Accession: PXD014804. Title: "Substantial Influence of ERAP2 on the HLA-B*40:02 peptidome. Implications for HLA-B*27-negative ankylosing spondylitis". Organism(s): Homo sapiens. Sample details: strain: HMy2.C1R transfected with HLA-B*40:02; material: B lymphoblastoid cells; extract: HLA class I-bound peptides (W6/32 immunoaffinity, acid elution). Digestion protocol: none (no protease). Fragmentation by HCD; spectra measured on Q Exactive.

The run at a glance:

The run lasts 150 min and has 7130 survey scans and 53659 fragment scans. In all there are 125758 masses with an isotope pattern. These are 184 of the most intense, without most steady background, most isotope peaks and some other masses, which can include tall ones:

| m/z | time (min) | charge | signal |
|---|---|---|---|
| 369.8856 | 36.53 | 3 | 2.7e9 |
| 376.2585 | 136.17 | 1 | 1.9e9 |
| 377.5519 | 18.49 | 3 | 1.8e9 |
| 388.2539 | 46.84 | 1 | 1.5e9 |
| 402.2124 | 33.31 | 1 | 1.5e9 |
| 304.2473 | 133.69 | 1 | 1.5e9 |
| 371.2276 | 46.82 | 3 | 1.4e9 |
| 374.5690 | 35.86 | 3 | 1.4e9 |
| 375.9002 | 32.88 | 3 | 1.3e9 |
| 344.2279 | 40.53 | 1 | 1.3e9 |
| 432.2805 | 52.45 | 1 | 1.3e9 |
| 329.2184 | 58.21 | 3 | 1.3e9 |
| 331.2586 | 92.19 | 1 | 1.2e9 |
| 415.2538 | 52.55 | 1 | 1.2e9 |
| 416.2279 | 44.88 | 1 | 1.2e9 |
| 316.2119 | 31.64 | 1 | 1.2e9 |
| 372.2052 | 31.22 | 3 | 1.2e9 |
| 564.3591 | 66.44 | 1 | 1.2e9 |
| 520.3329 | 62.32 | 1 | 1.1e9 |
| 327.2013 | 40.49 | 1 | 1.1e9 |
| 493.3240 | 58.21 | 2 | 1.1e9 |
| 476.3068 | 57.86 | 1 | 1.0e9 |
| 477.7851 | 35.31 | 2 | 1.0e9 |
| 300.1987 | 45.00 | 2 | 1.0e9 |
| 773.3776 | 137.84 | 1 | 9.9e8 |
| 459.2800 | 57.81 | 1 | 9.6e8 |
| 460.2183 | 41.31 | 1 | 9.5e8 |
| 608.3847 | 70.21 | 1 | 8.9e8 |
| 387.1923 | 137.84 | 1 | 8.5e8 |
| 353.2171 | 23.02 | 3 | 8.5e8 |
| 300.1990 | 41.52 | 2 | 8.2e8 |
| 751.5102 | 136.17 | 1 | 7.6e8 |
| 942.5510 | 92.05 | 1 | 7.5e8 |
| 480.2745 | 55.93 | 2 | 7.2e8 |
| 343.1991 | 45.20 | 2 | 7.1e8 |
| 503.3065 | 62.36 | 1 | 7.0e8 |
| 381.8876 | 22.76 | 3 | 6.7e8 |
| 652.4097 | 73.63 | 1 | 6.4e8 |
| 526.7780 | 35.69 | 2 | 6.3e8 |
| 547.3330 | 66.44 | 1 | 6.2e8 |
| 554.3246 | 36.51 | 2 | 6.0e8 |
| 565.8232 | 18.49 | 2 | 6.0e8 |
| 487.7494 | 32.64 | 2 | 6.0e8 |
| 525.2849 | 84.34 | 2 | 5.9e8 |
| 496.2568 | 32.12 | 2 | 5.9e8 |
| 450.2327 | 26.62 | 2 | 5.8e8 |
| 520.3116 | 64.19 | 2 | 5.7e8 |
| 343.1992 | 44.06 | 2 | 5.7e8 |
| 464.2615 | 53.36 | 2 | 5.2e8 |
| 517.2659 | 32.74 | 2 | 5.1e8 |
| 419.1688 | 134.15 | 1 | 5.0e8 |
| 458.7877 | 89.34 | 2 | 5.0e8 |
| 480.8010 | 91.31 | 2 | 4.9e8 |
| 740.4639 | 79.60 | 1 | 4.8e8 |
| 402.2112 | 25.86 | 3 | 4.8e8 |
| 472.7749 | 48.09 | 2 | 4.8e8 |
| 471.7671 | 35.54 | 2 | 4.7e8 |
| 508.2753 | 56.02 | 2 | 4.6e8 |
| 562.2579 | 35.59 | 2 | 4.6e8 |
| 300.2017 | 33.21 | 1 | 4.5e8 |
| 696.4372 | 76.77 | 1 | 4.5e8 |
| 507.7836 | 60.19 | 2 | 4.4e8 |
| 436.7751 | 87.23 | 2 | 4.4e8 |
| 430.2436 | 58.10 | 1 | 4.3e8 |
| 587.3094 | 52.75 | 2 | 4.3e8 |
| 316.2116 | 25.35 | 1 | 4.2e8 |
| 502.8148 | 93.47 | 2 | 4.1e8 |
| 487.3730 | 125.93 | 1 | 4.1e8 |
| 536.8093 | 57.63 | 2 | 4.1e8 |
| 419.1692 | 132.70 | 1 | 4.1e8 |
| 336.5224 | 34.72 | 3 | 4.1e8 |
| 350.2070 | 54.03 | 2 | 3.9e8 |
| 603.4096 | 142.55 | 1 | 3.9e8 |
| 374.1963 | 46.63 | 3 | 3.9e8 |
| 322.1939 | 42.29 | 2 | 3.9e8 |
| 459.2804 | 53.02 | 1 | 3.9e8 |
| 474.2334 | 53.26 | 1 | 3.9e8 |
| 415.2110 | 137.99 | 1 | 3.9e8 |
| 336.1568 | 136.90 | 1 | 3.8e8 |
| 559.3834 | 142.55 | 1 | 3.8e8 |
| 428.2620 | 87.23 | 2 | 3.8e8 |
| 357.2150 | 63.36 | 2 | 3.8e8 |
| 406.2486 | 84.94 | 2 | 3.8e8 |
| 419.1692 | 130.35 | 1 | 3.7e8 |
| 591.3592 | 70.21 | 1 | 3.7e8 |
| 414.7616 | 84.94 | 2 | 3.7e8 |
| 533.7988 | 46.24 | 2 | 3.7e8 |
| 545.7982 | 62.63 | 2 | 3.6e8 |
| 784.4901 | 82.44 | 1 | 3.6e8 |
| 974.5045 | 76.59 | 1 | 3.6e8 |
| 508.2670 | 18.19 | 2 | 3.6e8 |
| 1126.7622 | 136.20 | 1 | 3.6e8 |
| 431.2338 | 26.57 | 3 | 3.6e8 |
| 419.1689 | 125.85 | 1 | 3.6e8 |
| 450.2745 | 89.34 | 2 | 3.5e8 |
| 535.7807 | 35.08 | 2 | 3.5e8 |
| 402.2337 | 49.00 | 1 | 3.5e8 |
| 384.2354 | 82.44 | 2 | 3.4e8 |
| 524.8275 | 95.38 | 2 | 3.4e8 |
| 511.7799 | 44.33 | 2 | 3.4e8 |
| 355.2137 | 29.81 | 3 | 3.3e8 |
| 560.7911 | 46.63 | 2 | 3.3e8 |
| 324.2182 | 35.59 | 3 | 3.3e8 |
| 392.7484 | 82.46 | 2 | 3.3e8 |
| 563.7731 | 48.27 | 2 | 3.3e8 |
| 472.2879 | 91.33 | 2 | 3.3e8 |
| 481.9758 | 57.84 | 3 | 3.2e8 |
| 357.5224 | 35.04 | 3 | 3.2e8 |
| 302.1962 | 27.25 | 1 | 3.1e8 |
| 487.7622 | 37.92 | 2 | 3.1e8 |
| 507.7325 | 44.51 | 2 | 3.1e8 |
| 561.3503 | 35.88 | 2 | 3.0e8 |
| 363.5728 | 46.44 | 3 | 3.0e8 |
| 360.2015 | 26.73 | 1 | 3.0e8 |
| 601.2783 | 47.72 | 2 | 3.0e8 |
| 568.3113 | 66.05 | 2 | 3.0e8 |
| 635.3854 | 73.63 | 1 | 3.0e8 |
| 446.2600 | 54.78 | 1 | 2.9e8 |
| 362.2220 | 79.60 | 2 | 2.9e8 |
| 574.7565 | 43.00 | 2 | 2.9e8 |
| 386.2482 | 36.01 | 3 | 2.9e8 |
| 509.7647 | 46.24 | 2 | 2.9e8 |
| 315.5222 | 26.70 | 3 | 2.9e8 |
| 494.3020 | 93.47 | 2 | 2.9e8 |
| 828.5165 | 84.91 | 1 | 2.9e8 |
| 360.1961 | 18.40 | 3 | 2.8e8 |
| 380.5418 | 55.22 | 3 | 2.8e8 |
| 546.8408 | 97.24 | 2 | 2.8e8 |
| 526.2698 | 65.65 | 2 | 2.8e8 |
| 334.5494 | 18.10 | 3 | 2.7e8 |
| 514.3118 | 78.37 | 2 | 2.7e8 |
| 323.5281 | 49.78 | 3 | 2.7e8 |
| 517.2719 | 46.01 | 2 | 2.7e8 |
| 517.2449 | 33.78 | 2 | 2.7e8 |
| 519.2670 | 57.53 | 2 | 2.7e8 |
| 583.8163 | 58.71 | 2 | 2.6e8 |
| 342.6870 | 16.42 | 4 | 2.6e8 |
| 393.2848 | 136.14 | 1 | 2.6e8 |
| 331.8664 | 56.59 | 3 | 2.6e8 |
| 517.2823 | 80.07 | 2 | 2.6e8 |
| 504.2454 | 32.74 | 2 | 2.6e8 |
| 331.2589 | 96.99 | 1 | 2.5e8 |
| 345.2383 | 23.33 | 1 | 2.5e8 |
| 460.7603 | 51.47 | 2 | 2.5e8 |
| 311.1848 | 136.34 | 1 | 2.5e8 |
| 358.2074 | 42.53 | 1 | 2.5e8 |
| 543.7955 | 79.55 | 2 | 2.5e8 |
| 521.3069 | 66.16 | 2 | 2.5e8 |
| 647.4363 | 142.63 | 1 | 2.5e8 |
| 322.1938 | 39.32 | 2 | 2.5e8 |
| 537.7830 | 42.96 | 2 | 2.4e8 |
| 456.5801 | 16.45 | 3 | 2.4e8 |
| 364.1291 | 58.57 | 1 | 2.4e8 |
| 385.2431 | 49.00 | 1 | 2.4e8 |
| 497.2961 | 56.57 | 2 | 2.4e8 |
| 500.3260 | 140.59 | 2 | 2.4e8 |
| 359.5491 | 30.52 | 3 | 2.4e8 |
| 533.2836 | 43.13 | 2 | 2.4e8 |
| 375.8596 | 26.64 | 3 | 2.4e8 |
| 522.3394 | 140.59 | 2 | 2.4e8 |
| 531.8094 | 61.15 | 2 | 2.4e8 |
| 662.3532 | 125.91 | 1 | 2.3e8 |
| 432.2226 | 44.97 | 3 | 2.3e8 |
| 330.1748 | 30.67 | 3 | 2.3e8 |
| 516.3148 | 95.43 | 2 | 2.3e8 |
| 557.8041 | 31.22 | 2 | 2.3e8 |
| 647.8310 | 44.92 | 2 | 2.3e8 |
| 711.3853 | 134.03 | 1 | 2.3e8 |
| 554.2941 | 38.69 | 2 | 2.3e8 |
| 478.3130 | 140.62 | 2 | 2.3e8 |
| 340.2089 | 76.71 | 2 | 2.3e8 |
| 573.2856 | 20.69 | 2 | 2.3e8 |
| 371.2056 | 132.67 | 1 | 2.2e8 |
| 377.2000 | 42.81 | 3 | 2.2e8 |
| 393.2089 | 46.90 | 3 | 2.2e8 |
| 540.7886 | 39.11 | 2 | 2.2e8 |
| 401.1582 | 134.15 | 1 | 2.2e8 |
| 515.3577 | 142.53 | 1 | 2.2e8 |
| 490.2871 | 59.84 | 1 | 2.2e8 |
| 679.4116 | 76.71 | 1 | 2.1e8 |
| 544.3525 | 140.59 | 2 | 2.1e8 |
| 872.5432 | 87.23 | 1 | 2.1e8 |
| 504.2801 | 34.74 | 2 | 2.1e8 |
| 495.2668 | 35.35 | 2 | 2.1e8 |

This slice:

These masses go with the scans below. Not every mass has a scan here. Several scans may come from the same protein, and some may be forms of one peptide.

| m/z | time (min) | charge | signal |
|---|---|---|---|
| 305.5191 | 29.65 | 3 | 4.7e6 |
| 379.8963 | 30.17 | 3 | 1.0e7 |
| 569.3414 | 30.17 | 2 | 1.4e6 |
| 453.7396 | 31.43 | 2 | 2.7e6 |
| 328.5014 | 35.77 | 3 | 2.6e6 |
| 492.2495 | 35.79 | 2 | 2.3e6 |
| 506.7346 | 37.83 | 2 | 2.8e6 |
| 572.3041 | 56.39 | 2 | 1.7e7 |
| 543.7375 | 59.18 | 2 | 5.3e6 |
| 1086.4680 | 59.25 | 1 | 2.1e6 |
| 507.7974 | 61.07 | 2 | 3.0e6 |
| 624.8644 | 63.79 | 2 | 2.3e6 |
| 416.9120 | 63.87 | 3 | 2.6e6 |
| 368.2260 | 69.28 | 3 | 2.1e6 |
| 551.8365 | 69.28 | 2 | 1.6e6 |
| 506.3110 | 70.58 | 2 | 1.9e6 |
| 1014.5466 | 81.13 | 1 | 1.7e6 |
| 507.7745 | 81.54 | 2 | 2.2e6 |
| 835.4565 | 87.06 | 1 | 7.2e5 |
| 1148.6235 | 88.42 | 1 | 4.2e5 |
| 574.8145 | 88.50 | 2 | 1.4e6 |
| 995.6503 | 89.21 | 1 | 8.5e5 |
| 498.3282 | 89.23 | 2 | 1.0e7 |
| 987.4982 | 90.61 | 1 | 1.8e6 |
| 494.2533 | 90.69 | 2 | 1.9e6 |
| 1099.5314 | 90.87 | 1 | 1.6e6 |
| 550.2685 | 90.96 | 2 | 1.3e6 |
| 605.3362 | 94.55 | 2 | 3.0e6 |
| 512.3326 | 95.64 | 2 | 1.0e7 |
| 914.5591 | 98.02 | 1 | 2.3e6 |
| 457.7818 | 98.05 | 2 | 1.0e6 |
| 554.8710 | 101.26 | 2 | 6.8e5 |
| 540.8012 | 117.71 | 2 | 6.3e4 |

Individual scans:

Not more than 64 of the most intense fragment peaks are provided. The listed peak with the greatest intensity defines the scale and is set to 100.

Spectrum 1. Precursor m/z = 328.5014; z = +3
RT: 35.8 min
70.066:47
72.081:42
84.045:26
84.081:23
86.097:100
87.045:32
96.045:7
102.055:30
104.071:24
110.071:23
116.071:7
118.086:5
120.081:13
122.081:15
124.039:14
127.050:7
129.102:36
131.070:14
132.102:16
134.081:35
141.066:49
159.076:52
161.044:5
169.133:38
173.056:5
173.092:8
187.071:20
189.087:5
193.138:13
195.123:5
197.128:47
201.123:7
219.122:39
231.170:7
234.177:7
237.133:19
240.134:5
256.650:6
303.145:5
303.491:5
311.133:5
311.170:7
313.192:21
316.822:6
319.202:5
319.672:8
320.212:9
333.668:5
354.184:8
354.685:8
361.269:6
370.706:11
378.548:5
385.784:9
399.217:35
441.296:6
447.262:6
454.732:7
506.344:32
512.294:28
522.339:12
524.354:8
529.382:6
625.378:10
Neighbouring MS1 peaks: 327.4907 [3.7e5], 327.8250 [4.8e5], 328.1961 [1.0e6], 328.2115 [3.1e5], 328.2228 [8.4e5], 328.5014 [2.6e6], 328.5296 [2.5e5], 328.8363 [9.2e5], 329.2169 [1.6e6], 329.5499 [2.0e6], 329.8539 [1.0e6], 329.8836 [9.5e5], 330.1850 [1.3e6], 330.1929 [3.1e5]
Suggested sequence: GEGDLSRHL [near certain]
Annotated peaks:
86.097 immonium L/I
159.076 a2
399.217 y7^2
102.055 immonium E
512.294 y4
84.045 immonium E-18
110.071 immonium H
313.192 y5^2
187.071 b2
132.102 y1
370.706 y6^2
625.378 y5
454.732 y8-18^2
256.650 y4^2

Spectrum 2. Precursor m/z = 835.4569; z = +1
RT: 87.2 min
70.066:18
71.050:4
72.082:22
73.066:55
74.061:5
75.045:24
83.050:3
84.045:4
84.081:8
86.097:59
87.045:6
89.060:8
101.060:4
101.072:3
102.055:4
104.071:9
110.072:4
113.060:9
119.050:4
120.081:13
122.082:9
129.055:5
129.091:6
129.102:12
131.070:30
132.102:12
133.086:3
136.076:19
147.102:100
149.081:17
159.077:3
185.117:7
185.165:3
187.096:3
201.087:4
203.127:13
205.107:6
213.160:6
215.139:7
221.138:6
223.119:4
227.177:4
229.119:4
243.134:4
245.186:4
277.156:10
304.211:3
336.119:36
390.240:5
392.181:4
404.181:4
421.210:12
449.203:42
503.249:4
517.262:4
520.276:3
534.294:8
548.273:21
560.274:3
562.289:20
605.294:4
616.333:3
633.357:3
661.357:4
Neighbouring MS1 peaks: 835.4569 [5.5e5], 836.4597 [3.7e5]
Suggested sequence: VEYGVGVI [very likely]
Annotated peaks:
86.097 immonium L/I
449.203 b4
72.082 immonium V
548.273 b5
136.076 immonium Y
421.210 a4
132.102 y1
213.160 y2-18
102.055 immonium E
84.045 immonium E-18
605.294 b6
392.181 b3
229.119 b2
520.276 a5

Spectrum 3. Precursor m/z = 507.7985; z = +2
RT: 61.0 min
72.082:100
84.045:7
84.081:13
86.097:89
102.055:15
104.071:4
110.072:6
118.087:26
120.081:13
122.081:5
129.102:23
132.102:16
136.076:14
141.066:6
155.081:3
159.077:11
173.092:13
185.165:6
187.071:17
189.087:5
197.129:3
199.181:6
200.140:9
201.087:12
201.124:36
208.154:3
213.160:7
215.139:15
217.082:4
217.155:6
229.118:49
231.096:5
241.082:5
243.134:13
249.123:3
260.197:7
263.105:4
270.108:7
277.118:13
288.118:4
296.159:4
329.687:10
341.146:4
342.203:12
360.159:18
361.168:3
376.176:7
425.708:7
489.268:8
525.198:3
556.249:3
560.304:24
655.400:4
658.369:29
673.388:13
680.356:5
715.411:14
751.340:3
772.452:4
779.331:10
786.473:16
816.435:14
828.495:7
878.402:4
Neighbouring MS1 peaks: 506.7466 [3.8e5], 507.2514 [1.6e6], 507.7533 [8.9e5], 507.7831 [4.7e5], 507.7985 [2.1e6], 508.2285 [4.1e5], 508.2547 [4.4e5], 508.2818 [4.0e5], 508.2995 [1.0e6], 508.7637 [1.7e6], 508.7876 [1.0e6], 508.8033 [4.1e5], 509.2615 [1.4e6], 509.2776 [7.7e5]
Suggested sequence: VELIAKNDL [likely] or EVILENGKL [long shot]
More than one peptide fits the precursor and some of the fragments.
Annotated peaks (best match):
72.082 immonium V
86.097 immonium L/I
229.118 b2
201.124 a2
560.304 y5
132.102 y1
786.473 y7
215.139 internal-EL-28
102.055 immonium E
84.081 immonium K-17
243.134 internal-EL
673.388 y6
342.203 b3
200.140 internal-AK
489.268 y4
84.045 immonium E-18
361.168 y3

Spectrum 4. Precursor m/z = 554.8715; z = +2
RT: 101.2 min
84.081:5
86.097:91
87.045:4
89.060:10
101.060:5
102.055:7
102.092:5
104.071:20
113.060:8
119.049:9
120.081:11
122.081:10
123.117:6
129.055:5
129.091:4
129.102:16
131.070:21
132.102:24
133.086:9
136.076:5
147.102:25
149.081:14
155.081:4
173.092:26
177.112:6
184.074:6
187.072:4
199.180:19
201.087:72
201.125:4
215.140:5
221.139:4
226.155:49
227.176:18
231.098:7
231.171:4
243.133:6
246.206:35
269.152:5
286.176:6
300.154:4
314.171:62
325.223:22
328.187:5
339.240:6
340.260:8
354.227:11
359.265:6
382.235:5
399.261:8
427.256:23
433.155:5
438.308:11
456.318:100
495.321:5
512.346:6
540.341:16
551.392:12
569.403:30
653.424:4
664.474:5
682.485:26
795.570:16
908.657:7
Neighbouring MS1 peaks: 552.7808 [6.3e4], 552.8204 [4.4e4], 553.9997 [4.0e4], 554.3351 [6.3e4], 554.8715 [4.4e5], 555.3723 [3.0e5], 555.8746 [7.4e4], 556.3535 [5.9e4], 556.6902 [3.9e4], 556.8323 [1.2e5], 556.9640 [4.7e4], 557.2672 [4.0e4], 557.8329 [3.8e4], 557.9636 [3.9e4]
Suggested sequence: AELLLIPKVL [near certain]
Annotated peaks:
456.318 y4
86.097 immonium L/I
201.087 b2
314.171 b3
226.155 internal-PK
569.403 y5
682.485 y6
173.092 a2
132.102 y1
427.256 b4
325.223 internal-PKV
199.180 internal-LL-28
227.176 internal-LL
540.341 b5
795.570 y7
438.308 y4-18
340.260 internal-LLL
399.261 a4
102.055 immonium E
908.657 y8
243.133 internal-EL
339.240 internal-IPK
286.176 a3
359.265 y3
512.346 a5
215.140 internal-EL-28
84.081 immonium K-17
653.424 b6
231.171 y2

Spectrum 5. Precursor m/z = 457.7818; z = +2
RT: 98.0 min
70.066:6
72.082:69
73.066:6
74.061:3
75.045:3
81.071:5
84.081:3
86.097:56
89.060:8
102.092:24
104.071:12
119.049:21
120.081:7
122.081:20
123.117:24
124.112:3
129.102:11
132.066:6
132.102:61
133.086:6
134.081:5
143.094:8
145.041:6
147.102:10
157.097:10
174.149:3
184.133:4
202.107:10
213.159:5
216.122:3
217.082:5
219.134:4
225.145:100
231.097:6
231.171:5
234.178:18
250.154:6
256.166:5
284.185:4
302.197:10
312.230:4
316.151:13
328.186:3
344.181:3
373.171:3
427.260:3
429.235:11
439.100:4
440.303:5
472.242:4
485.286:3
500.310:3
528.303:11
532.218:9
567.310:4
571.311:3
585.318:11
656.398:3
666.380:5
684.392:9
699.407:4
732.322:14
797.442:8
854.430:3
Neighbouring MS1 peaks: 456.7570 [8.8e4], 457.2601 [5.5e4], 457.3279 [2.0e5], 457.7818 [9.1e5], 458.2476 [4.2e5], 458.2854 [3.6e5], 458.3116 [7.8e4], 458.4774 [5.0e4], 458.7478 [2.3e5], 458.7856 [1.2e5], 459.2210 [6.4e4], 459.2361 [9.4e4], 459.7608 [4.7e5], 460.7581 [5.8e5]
Suggested sequence: TDVLVVGVL [very likely]
Annotated peaks:
72.082 immonium V
132.102 y1
86.097 immonium L/I
316.151 b3
528.303 b5
429.235 b4
684.392 b7
256.166 internal-VVG
217.082 b2
666.380 b7-18
231.171 y2
213.159 y2-18
312.230 internal-VLV
656.398 a7
328.186 internal-DVL
500.310 a5
74.061 a1

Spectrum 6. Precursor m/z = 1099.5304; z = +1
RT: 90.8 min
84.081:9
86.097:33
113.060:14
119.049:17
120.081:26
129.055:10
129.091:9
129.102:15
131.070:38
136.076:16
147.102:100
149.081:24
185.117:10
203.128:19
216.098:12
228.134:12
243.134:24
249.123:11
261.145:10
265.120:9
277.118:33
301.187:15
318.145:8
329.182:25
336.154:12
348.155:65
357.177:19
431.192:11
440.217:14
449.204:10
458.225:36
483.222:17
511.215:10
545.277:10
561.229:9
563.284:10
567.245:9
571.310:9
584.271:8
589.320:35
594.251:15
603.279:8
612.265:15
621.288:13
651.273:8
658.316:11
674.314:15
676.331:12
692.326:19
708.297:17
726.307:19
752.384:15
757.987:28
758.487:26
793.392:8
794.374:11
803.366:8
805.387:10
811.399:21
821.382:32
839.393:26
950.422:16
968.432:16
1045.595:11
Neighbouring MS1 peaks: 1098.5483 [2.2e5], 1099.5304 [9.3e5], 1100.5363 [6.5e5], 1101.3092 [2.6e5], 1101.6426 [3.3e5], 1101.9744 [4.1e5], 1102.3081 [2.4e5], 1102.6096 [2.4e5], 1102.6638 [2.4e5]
Suggested sequence: FEAYTGGLEL [near certain]
Annotated peaks:
348.155 b3
589.320 y6
86.097 immonium L/I
277.118 b2
821.382 b8-18
839.393 b8
120.081 immonium F
329.182 internal-TGGL
243.134 y2-18
811.399 a8
357.177 internal-GGLE
726.307 b7
708.297 b7-18
483.222 a4
136.076 immonium Y
950.422 b9-18
968.432 b9
612.265 b5
752.384 y7
594.251 b5-18
228.134 internal-GGL
216.098 internal-TGG
336.154 internal-AYT
249.123 a2
511.215 b4
261.145 y2
571.310 y6-18
651.273 b6-18
318.145 internal-AYT-18
584.271 a5

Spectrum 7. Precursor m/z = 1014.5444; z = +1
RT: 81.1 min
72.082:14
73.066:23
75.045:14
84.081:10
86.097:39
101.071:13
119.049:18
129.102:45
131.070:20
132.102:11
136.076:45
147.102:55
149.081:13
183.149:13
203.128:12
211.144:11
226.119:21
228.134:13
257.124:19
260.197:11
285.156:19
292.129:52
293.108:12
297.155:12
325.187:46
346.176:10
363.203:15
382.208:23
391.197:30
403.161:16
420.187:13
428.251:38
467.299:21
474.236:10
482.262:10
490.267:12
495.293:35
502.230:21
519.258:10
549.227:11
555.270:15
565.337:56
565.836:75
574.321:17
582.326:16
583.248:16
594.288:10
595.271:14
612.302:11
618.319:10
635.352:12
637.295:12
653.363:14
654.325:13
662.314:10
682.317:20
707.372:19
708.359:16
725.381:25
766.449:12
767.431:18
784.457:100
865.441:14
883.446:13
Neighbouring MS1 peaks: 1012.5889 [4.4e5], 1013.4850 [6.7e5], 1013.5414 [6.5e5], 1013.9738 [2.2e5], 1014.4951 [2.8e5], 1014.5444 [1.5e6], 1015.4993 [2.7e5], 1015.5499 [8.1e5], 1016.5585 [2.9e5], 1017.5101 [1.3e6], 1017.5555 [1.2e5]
Suggested sequence: TEPINGLSAL [near certain]
Annotated peaks:
784.457 y8
325.187 internal-PIN
86.097 immonium L/I
495.293 internal-PINGL
725.381 b7
382.208 internal-PING
285.156 internal-ING
707.372 b7-18
767.431 y8-17
574.321 y6
582.326 internal-PINGLS
708.359 b7-17
555.270 b5
595.271 b6-17
865.441 b9-18
883.446 b9
766.449 y8-18
132.102 y1
612.302 b6
594.288 b6-18

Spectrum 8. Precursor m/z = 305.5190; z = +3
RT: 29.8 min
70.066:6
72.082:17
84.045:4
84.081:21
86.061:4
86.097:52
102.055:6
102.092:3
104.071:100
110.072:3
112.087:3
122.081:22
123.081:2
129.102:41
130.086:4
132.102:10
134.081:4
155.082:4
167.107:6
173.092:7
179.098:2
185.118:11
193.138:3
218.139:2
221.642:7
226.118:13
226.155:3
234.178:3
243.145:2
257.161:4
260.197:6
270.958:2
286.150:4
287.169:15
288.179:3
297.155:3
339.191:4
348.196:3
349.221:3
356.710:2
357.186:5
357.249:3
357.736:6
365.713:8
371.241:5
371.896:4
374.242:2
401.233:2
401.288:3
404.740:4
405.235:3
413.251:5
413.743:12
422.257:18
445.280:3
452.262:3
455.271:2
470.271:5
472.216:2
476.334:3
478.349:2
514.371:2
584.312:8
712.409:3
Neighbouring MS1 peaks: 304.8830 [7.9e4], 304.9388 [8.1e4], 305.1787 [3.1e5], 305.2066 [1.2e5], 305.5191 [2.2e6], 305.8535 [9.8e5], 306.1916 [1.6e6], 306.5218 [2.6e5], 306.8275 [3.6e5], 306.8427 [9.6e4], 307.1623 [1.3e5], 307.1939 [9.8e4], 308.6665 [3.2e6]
Suggested sequence: AERIANKL [near certain]
Annotated peaks:
86.097 immonium L/I
84.081 immonium K-17
422.257 y7^2
413.743 y7-17^2
132.102 y1
173.092 a2
260.197 y2
102.055 immonium E
357.736 y6^2
413.251 y7-18^2
470.271 b4
357.186 b3
84.045 immonium E-18
445.280 y4
349.221 y6-17^2
452.262 b4-18
112.087 immonium R-17
374.242 y3
179.098 b3^2
455.271 internal-RIAN

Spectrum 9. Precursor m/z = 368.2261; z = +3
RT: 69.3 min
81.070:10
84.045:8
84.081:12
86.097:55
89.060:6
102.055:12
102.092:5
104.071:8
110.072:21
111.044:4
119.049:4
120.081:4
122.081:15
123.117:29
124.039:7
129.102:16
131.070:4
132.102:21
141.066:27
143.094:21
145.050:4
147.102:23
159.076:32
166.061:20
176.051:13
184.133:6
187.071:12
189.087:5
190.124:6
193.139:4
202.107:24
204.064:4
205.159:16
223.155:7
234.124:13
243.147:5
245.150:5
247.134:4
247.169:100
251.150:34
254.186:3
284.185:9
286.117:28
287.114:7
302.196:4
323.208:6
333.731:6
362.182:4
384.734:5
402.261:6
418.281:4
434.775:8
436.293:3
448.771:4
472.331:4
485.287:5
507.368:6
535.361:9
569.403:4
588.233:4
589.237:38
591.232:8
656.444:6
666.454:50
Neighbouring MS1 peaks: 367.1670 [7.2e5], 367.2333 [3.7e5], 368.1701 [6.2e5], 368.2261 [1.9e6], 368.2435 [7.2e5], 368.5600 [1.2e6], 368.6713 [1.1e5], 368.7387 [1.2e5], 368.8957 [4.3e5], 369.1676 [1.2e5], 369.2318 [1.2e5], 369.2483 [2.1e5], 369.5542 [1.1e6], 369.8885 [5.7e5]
Suggested sequence: GEIHPPKLVL [near certain]
Annotated peaks:
86.097 immonium L/I
666.454 y6
159.076 a2
110.072 immonium H
132.102 y1
84.081 immonium K-17
102.055 immonium E
187.071 b2
535.361 internal-PPKLV
84.045 immonium E-18
333.731 y6^2
402.261 y7^2
323.208 internal-PPK
569.403 y5
436.293 internal-PPKL

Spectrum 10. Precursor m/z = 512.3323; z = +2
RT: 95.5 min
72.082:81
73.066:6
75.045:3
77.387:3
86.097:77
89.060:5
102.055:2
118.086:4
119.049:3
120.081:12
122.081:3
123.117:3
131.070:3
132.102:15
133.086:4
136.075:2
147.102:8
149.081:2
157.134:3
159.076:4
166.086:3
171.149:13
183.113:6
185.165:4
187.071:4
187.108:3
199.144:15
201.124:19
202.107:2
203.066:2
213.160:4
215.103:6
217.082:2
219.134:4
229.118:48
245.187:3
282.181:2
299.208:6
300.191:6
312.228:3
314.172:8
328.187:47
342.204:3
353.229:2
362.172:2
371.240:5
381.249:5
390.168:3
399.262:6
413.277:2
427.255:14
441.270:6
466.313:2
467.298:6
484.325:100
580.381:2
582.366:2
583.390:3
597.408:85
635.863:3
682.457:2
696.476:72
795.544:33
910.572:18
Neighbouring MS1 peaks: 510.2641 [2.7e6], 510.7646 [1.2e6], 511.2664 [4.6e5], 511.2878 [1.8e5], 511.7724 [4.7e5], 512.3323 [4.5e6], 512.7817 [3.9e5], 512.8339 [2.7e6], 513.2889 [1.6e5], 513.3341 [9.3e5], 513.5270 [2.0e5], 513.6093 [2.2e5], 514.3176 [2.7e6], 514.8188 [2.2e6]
Suggested sequence: LDVVLPVRL [near certain]
Annotated peaks:
484.325 y4
597.408 y5
72.082 immonium V
86.097 immonium L/I
696.476 y6
229.118 b2
328.187 b3
795.544 y7
201.124 a2
910.572 y8
132.102 y1
199.144 internal-VV
427.255 b4
171.149 internal-VV-28
314.172 internal-DVV
399.262 a4
467.298 y4-17
300.191 a3
299.208 y5^2
215.103 internal-DV
185.165 internal-VL-28
213.160 internal-VL
187.108 internal-DV-28
312.228 internal-VVL
353.229 internal-PVR
466.313 y4-18
580.381 y5-17

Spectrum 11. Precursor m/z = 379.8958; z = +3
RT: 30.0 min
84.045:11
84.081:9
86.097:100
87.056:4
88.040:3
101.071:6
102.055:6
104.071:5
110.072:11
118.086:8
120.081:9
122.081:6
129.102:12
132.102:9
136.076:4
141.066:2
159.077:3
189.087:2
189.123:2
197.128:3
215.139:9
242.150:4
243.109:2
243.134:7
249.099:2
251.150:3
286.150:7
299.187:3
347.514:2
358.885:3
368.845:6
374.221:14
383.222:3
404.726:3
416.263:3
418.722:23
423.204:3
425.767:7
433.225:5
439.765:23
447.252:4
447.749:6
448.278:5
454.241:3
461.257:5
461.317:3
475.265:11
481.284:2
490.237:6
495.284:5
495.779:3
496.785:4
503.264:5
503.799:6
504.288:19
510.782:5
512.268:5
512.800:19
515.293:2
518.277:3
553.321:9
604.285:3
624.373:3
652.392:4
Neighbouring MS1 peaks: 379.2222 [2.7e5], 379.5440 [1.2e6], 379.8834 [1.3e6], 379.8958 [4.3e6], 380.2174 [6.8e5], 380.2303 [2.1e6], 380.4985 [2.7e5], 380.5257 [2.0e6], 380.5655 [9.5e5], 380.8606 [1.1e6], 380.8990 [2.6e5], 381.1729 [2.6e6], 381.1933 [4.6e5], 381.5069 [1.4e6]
Suggested sequence: LERTKLHQL [near certain]
Annotated peaks:
86.097 immonium L/I
439.765 b7^2
512.800 y8^2
504.288 y8-17^2
374.221 parent-17^3
84.045 immonium E-18
110.072 immonium H
84.081 immonium K-17
215.139 a2
132.102 y1
243.134 b2
286.150 internal-ER
101.071 immonium Q
102.055 immonium E
503.799 b8^2
495.284 b8-17^2
448.278 y7^2
242.150 y2-18
299.187 y7^3
251.150 internal-LH
515.293 internal-ERTK

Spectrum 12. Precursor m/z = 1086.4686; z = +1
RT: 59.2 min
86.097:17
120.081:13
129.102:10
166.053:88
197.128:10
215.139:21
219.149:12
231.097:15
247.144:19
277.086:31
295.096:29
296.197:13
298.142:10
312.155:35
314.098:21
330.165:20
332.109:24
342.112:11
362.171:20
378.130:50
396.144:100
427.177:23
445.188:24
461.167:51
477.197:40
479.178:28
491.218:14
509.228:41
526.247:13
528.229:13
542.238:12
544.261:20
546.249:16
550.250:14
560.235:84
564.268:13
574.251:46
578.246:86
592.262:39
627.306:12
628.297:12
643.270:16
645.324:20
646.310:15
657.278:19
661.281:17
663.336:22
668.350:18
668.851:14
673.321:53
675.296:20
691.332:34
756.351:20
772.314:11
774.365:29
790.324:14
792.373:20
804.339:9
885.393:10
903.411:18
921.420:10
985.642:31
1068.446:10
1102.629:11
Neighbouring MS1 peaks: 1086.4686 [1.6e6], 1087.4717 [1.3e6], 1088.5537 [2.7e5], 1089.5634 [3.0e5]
Suggested sequence: VFDDTITEM[Oxidation] [near certain]
Annotated peaks:
396.144 y3
166.053 y1
578.246 b5
560.235 b5-18
673.321 b6-18
378.130 y3-18
509.228 y4
477.197 b4
592.262 y5-18
312.155 internal-DTI-18
691.332 b6
277.086 y2-18
774.365 b7-18
295.096 y2
479.178 internal-FDDT
332.109 internal-DDT
663.336 a6
314.098 internal-DDT-18
215.139 internal-TI
330.165 internal-DTI
792.373 b7
362.171 b3
247.144 b2
903.411 b8-18
86.097 immonium L/I
231.097 y2-64
550.250 a5
491.218 y4-18
120.081 immonium F
219.149 a2
921.420 b8
1068.446 parent-18
197.128 internal-TI-18

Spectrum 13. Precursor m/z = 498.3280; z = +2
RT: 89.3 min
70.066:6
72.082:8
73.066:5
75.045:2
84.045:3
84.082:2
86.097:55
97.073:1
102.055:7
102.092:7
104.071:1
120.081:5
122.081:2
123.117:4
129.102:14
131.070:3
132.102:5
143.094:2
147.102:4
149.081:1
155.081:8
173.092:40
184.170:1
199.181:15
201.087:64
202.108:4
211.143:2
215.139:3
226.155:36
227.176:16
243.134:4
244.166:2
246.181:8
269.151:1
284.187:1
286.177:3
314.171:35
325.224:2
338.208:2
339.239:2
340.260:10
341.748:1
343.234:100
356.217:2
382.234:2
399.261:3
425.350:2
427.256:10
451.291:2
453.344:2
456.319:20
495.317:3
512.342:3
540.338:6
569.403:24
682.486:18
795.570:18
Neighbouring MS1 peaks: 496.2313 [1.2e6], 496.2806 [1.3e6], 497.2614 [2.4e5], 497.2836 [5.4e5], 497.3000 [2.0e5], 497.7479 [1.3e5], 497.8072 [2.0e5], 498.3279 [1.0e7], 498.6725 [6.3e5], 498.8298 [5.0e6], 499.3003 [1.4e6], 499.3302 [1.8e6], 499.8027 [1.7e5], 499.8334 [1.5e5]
Against scan 4, the neutral mass is about 113.09 Da lighter. The peaks in common include scan 4's b2, b3, b4 and b5. Shifted by that mass: scan 4's y3 to 246.181 (y2 here), y4 to 343.234 (y3 here), y5 to 456.319 (y4 here), y6 to 569.403 (y5 here), y7 to 682.486 (y6 here).
Suggested sequence: AELLLIPKV [near certain]
Annotated peaks:
343.234 y3
201.087 b2
86.097 immonium L/I
173.092 a2
226.155 internal-PK
314.171 b3
569.403 y5
456.319 y4
682.486 y6
795.570 y7
227.176 internal-LL
199.181 internal-LL-28
340.260 internal-LLL
427.256 b4
246.181 y2
72.082 immonium V
102.055 immonium E
70.066 immonium P
540.338 b5
243.134 internal-EL
286.177 a3
215.139 internal-EL-28
512.342 a5
399.261 a4
84.045 immonium E-18
84.082 immonium K-17
339.239 internal-IPK
325.224 y3-18
356.217 internal-ELL
453.344 internal-LLLI
338.208 internal-ELL-18
211.143 internal-IP
341.748 y6^2

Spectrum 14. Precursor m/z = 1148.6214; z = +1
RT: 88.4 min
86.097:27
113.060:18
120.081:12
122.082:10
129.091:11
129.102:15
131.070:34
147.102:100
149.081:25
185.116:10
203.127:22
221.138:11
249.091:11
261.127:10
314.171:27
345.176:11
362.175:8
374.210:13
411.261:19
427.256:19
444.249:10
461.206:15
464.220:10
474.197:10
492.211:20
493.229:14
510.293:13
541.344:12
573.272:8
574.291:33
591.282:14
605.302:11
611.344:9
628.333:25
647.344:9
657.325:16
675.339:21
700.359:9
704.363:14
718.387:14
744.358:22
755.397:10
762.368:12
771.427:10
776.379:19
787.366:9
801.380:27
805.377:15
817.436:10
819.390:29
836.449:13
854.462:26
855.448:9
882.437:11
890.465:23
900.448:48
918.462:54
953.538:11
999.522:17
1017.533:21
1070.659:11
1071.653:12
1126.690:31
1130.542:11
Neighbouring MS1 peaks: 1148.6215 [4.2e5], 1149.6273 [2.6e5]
Suggested sequence: AELLM[Oxidation]TSGVVL [near certain]
Annotated peaks:
918.462 b9
900.448 b9-18
574.291 b5
819.390 b8
801.380 b8-18
314.171 b3
86.097 immonium L/I
854.462 b9-64
890.465 a9
744.358 b7-18
675.339 b6
1017.533 b10
427.256 b4
999.522 b10-18
657.325 b6-18
704.363 y7-18
374.210 internal-LLM[Oxidation]
510.293 b5-64
762.368 b7
345.176 internal-TSGV
755.397 b8-64
611.344 b6-64
647.344 a6
362.175 internal-LM[Oxidation]T

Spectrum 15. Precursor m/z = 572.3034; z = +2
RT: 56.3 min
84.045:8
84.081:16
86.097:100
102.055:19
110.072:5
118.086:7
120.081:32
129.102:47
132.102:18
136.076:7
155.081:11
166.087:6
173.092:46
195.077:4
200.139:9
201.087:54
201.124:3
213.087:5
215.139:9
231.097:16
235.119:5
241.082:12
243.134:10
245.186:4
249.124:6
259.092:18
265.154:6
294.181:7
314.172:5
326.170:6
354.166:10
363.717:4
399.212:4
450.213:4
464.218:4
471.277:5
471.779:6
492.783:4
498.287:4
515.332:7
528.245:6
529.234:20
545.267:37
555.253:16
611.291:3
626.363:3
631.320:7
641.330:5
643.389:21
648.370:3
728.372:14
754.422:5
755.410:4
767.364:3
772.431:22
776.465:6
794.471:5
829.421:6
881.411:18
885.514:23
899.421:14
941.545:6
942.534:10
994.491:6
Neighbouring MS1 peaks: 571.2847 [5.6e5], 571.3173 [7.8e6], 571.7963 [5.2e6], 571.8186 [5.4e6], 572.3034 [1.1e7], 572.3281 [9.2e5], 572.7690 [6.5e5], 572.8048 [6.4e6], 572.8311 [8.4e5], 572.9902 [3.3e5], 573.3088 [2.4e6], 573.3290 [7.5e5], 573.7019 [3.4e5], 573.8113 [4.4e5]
Suggested sequence: EELEQRNIL [near certain]
Annotated peaks:
86.097 immonium L/I
885.514 y7
772.431 y6
643.389 y5
102.055 a1
132.102 y1
259.092 b2
881.411 b7-18
231.097 a2
899.421 b7
241.082 b2-18
243.134 internal-EL
354.166 b3-18
215.139 internal-EL-28
84.045 immonium E-18
515.332 y4
994.491 b8-18
754.422 y6-18
755.410 y6-17
399.212 internal-QRN
245.186 y2
450.213 b7^2
626.363 y5-17
767.364 b6-18

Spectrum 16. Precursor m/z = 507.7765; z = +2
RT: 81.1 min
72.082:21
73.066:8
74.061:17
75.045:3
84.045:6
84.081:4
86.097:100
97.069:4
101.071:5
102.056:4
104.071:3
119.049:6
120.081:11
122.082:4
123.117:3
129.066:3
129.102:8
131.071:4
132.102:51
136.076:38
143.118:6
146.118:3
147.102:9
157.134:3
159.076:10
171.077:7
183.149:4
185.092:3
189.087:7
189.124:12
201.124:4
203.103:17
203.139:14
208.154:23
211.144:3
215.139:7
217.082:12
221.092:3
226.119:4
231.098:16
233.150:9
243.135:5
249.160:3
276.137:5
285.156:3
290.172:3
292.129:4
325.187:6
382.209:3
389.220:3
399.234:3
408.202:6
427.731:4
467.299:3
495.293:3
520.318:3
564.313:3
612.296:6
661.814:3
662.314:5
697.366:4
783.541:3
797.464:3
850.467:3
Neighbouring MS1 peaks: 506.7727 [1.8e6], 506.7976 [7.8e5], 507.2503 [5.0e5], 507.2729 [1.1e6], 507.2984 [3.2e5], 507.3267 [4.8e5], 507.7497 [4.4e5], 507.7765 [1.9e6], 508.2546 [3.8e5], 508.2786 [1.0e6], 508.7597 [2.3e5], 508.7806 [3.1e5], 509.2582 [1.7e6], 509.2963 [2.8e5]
Suggested sequence: TEPINGLSAL [near certain]
Annotated peaks:
86.097 immonium L/I
132.102 y1
203.103 a2
74.061 a1
231.098 b2
203.139 y2
612.296 b6
84.045 immonium E-18
325.187 internal-PIN
102.056 immonium E
495.293 internal-PINGL
382.209 internal-PING
290.172 y3
285.156 internal-ING

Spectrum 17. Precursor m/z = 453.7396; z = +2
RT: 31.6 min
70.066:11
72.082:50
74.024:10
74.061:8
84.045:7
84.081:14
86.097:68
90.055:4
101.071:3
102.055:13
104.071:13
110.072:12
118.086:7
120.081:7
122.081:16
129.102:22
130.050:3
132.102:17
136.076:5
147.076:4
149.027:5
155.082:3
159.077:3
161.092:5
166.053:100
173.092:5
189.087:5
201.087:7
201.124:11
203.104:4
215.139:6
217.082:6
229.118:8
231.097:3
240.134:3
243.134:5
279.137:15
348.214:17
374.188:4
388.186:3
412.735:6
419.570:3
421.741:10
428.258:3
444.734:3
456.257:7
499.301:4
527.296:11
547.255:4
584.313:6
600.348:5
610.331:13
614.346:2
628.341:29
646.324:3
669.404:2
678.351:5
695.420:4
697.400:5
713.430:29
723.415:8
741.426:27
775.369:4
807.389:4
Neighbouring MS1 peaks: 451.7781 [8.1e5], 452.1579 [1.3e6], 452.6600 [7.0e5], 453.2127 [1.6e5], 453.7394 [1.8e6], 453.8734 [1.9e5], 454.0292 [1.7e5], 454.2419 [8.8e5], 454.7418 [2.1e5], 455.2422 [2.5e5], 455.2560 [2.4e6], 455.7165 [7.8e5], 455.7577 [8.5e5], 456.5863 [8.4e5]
Suggested sequence: REAVATIM[Oxidation] [toss-up] or EIQRTLM[Oxidation] [long shot]
More than one peptide fits the precursor and some of the fragments.
Annotated peaks (best match):
166.053 y1
86.097 immonium L/I
72.082 immonium V
713.430 a7
628.341 b6
741.426 b7
279.137 y2
610.331 b6-18
102.055 immonium E
527.296 b5
421.741 parent-64^2
74.061 immonium T
723.415 b7-18
456.257 b4
84.045 immonium E-18
201.087 internal-EA
215.139 y2-64
173.092 internal-AT
600.348 a6
499.301 a5
155.082 internal-AT-18
444.734 parent-18^2
428.258 a4

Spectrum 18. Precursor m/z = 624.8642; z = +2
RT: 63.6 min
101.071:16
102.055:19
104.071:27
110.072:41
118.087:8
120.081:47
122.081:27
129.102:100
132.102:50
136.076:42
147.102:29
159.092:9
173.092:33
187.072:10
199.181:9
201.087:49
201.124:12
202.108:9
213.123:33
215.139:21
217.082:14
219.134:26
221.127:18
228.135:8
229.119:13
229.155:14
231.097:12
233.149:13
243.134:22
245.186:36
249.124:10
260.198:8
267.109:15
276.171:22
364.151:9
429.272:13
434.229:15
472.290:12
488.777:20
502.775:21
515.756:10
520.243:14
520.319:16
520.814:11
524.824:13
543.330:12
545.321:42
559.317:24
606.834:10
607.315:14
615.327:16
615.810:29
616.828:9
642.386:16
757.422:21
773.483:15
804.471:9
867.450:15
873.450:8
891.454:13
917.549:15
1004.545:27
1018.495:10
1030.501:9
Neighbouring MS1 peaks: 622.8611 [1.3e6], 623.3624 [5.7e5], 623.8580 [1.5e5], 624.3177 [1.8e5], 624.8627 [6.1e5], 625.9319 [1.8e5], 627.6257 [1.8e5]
Suggested sequence: AEFKASKEILL [near certain]
Annotated peaks:
132.102 y1
201.087 b2
120.081 immonium F
245.186 y2
173.092 a2
1004.545 b9
559.317 b10^2
502.775 b9^2
102.055 immonium E
773.483 y7
891.454 b8
524.824 y9^2
873.450 b8-18

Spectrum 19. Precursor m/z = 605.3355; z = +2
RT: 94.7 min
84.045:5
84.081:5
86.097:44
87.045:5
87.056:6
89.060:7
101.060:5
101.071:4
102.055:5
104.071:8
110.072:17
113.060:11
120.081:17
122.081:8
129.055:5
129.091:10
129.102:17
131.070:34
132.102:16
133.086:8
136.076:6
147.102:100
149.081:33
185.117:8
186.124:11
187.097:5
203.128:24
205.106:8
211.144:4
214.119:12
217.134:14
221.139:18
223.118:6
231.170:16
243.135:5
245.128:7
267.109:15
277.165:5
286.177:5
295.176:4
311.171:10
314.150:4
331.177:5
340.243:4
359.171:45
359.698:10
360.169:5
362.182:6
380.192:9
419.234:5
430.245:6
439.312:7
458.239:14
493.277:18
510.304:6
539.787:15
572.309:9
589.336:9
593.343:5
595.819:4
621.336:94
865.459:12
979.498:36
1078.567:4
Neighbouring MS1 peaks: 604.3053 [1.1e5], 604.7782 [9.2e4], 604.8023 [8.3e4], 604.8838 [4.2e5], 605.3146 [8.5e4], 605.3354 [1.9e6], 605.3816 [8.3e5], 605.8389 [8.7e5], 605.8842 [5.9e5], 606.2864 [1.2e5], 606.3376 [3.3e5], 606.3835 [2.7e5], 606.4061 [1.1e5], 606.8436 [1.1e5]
Suggested sequence: HELLQPFNVL [near certain]
Annotated peaks:
621.336 b5
359.171 internal-PFN
86.097 immonium L/I
979.498 b8
493.277 b4
120.081 immonium F
110.072 immonium H
132.102 y1
231.170 y2
267.109 b2
539.787 b9^2
458.239 internal-PFNV
217.134 internal-PF-28
214.119 internal-NV
865.459 b7
186.124 internal-NV-28
359.698 b6^2
311.171 b5^2
380.192 b3
572.309 y5-17
589.336 y5
245.128 internal-PF
362.182 b3-18
87.056 immonium N
84.045 immonium E-18
593.343 a5
243.135 internal-EL
102.055 immonium E
1078.567 b9
101.071 immonium Q

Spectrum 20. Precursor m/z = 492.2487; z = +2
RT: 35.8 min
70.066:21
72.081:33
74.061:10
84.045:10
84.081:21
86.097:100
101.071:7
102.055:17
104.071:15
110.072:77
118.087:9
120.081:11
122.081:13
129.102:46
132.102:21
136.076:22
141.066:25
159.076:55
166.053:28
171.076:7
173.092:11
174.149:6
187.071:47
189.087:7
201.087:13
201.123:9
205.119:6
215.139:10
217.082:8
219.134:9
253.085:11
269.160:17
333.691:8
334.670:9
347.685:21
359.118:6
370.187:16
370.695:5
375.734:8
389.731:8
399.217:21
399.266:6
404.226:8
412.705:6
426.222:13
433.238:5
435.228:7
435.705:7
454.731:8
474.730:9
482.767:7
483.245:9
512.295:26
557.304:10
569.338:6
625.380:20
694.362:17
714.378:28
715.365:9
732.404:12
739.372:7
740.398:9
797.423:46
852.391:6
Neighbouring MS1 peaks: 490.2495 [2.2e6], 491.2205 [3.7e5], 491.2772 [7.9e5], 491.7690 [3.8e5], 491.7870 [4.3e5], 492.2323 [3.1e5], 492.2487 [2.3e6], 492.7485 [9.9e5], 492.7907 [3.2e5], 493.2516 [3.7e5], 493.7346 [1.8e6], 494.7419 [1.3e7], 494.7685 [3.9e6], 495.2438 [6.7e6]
The same neutral mass as scan 1, at another charge and at about the same time. Shared peaks include scan 1's b2, y1, y4, y5 and y7^2.
Suggested sequence: GEGDLSRHL [near certain]
Annotated peaks:
86.097 immonium L/I
110.072 immonium H
159.076 a2
187.071 b2
797.423 y7
512.295 y4
132.102 y1
399.217 y7^2
625.380 y5
102.055 immonium E
269.160 y2
84.045 immonium E-18
740.398 y6
483.245 parent-18^2
201.123 internal-LS
454.731 y8-18^2
359.118 b4
852.391 b8

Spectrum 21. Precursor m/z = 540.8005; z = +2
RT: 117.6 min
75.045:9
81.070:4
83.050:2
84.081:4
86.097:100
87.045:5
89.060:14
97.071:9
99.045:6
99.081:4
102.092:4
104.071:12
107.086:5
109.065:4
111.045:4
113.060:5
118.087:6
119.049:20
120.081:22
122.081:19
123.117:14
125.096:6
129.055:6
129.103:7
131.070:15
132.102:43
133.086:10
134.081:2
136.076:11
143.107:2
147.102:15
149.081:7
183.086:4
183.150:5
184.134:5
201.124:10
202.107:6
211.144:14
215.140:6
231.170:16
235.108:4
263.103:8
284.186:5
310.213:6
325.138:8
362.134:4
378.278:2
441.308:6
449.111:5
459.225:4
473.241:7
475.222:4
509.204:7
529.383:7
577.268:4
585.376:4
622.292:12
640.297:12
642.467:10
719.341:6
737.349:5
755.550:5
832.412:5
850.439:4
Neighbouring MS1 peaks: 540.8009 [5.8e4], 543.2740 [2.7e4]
Suggested sequence: FDYTLPLVL [very likely]
Annotated peaks:
86.097 immonium L/I
132.102 y1
120.081 immonium F
231.170 y2
211.144 internal-LP
640.297 b5
622.292 b5-18
136.076 immonium Y
263.103 b2
509.204 b4-18
441.308 y4
719.341 b6-18
310.213 internal-PLV
215.140 internal-TL
183.150 internal-LP-28
737.349 b6
832.412 b7-18
235.108 a2
850.439 b7

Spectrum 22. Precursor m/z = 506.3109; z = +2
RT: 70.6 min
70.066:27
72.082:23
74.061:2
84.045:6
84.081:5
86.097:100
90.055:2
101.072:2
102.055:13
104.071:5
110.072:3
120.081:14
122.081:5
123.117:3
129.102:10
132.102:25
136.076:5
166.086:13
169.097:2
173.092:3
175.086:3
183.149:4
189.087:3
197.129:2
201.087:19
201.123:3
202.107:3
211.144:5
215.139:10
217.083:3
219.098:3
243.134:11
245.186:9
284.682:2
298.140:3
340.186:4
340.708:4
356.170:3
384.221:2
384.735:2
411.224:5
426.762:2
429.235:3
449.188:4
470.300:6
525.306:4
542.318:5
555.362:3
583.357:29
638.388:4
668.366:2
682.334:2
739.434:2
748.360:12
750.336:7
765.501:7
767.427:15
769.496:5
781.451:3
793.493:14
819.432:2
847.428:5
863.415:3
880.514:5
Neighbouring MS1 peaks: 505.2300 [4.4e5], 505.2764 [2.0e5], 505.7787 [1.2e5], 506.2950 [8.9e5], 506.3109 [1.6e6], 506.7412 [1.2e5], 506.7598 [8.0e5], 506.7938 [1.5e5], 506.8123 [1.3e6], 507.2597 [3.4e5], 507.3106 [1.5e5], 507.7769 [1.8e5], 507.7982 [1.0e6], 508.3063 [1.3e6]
Suggested sequence: LEKVPAELI [very likely]
Annotated peaks:
86.097 immonium L/I
70.066 immonium P
132.102 y1
72.082 immonium V
201.087 internal-AE
767.427 b7
102.055 immonium E
243.134 b2
215.139 a2
245.186 y2
470.300 b4
84.045 immonium E-18
880.514 b8
84.081 immonium K-17
411.224 internal-PAEL
542.318 y5
638.388 b6
298.140 internal-PAE
173.092 internal-AE-28
384.221 b7^2
197.129 internal-VP
169.097 internal-PA
739.434 a7

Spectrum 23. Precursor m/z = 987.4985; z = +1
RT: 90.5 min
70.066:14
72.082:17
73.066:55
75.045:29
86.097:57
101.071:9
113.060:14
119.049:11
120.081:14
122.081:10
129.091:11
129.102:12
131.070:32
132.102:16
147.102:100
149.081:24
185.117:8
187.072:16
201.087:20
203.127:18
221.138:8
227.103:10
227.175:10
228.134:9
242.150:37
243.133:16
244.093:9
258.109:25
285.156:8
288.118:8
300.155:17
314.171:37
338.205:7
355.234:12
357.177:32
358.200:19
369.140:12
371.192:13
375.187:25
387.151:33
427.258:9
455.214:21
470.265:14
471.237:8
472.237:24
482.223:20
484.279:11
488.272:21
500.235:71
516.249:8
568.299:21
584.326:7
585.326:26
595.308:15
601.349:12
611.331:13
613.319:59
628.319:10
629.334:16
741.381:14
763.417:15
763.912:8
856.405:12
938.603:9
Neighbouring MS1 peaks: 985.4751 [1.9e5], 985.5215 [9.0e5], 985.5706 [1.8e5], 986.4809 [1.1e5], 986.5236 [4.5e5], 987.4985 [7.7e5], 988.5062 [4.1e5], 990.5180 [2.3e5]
Suggested sequence: GEAELLQDL [near certain]
Annotated peaks:
500.235 b5
613.319 b6
86.097 immonium L/I
314.171 internal-AEL
387.151 b4
357.177 y3-18
585.326 a6
258.109 b3
375.187 y3
472.237 a5
488.272 y4
482.223 b5-18
132.102 y1
187.072 b2
595.308 b6-18
741.381 b7
470.265 y4-18
856.405 b8
355.234 internal-LLQ
369.140 b4-18
601.349 y5
484.279 internal-ELLQ
427.258 internal-AELL
101.071 immonium Q
584.326 y5-17

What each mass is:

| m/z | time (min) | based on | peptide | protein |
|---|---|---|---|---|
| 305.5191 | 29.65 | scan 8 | AERIANKL | ANKEF1 |
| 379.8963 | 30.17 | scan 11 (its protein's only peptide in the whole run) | LERTKLHQL | SPAG9 (rests on one peptide) |
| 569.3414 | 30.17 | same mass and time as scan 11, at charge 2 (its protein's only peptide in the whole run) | LERTKLHQL | SPAG9 (rests on one peptide) |
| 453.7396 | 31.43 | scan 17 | REAVATIM[Oxidation] (uncertain) | PRC1, if the peptide is right |
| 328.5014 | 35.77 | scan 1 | GEGDLSRHL | ASPM |
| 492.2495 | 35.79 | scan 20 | GEGDLSRHL | ASPM |
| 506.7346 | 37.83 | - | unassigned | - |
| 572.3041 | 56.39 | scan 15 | EELEQRNIL | PHACTR1 (or a close relative) |
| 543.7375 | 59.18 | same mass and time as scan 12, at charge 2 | VFDDTITEM[Oxidation] | HERC1 |
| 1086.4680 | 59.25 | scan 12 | VFDDTITEM[Oxidation] | HERC1 |
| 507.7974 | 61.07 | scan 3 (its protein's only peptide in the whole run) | VELIAKNDL (uncertain) | CEP44, if the peptide is right (rests on one peptide) |
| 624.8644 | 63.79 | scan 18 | AEFKASKEILL | ASPM |
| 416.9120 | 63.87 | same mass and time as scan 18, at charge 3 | AEFKASKEILL | ASPM |
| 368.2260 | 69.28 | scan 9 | GEIHPPKLVL | ZNF148 |
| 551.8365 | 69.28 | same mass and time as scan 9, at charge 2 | GEIHPPKLVL | ZNF148 |
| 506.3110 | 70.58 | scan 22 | LEKVPAELI | WDR46 |
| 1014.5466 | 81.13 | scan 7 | TEPINGLSAL | ANKEF1 |
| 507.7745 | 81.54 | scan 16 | TEPINGLSAL | ANKEF1 |
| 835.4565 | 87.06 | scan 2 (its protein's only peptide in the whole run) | VEYGVGVI | NDST3 (rests on one peptide) |
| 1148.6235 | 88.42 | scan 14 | AELLM[Oxidation]TSGVVL | CNOT8 (or a close relative) |
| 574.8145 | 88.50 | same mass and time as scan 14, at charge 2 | AELLM[Oxidation]TSGVVL | CNOT8 (or a close relative) |
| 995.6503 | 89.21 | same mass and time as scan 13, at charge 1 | AELLLIPKV | HERC1 |
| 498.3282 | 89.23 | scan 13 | AELLLIPKV | HERC1 |
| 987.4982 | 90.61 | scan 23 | GEAELLQDL | DAPP1 |
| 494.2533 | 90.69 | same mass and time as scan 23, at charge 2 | GEAELLQDL | DAPP1 |
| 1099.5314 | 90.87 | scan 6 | FEAYTGGLEL | PFKM |
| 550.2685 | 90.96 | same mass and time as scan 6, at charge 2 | FEAYTGGLEL | PFKM |
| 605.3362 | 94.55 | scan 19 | HELLQPFNVL | PA2G4 |
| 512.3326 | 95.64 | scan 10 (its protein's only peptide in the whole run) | LDVVLPVRL | FFAR2 (rests on one peptide) |
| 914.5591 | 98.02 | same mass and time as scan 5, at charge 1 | TDVLVVGVL | SMG9 |
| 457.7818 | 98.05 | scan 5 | TDVLVVGVL | SMG9 |
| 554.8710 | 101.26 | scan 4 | AELLLIPKVL | HERC1 |
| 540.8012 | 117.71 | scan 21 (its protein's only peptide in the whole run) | FDYTLPLVL | MSL3 (or a close relative) (rests on one peptide) |

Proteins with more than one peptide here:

- Scans 1, 18 and 20: 2 peptides of Abnormal spindle-like microcephaly-associated protein (ASPM, Q8IZT6). These scans cover residues 917-927 and 936-944 of its 3477 residues.
- Scans 4, 12 and 13: 3 peptides of Probable E3 ubiquitin-protein ligase HERC1 (HERC1, Q15751). These scans cover residues 2529-2538 and 4527-4535 of its 4861 residues.
- Scans 7, 8 and 16: 2 peptides of Ankyrin repeat and EF-hand domain-containing protein 1 (ANKEF1, Q9NU02). These scans cover residues 43-52 and 306-313 of its 776 residues.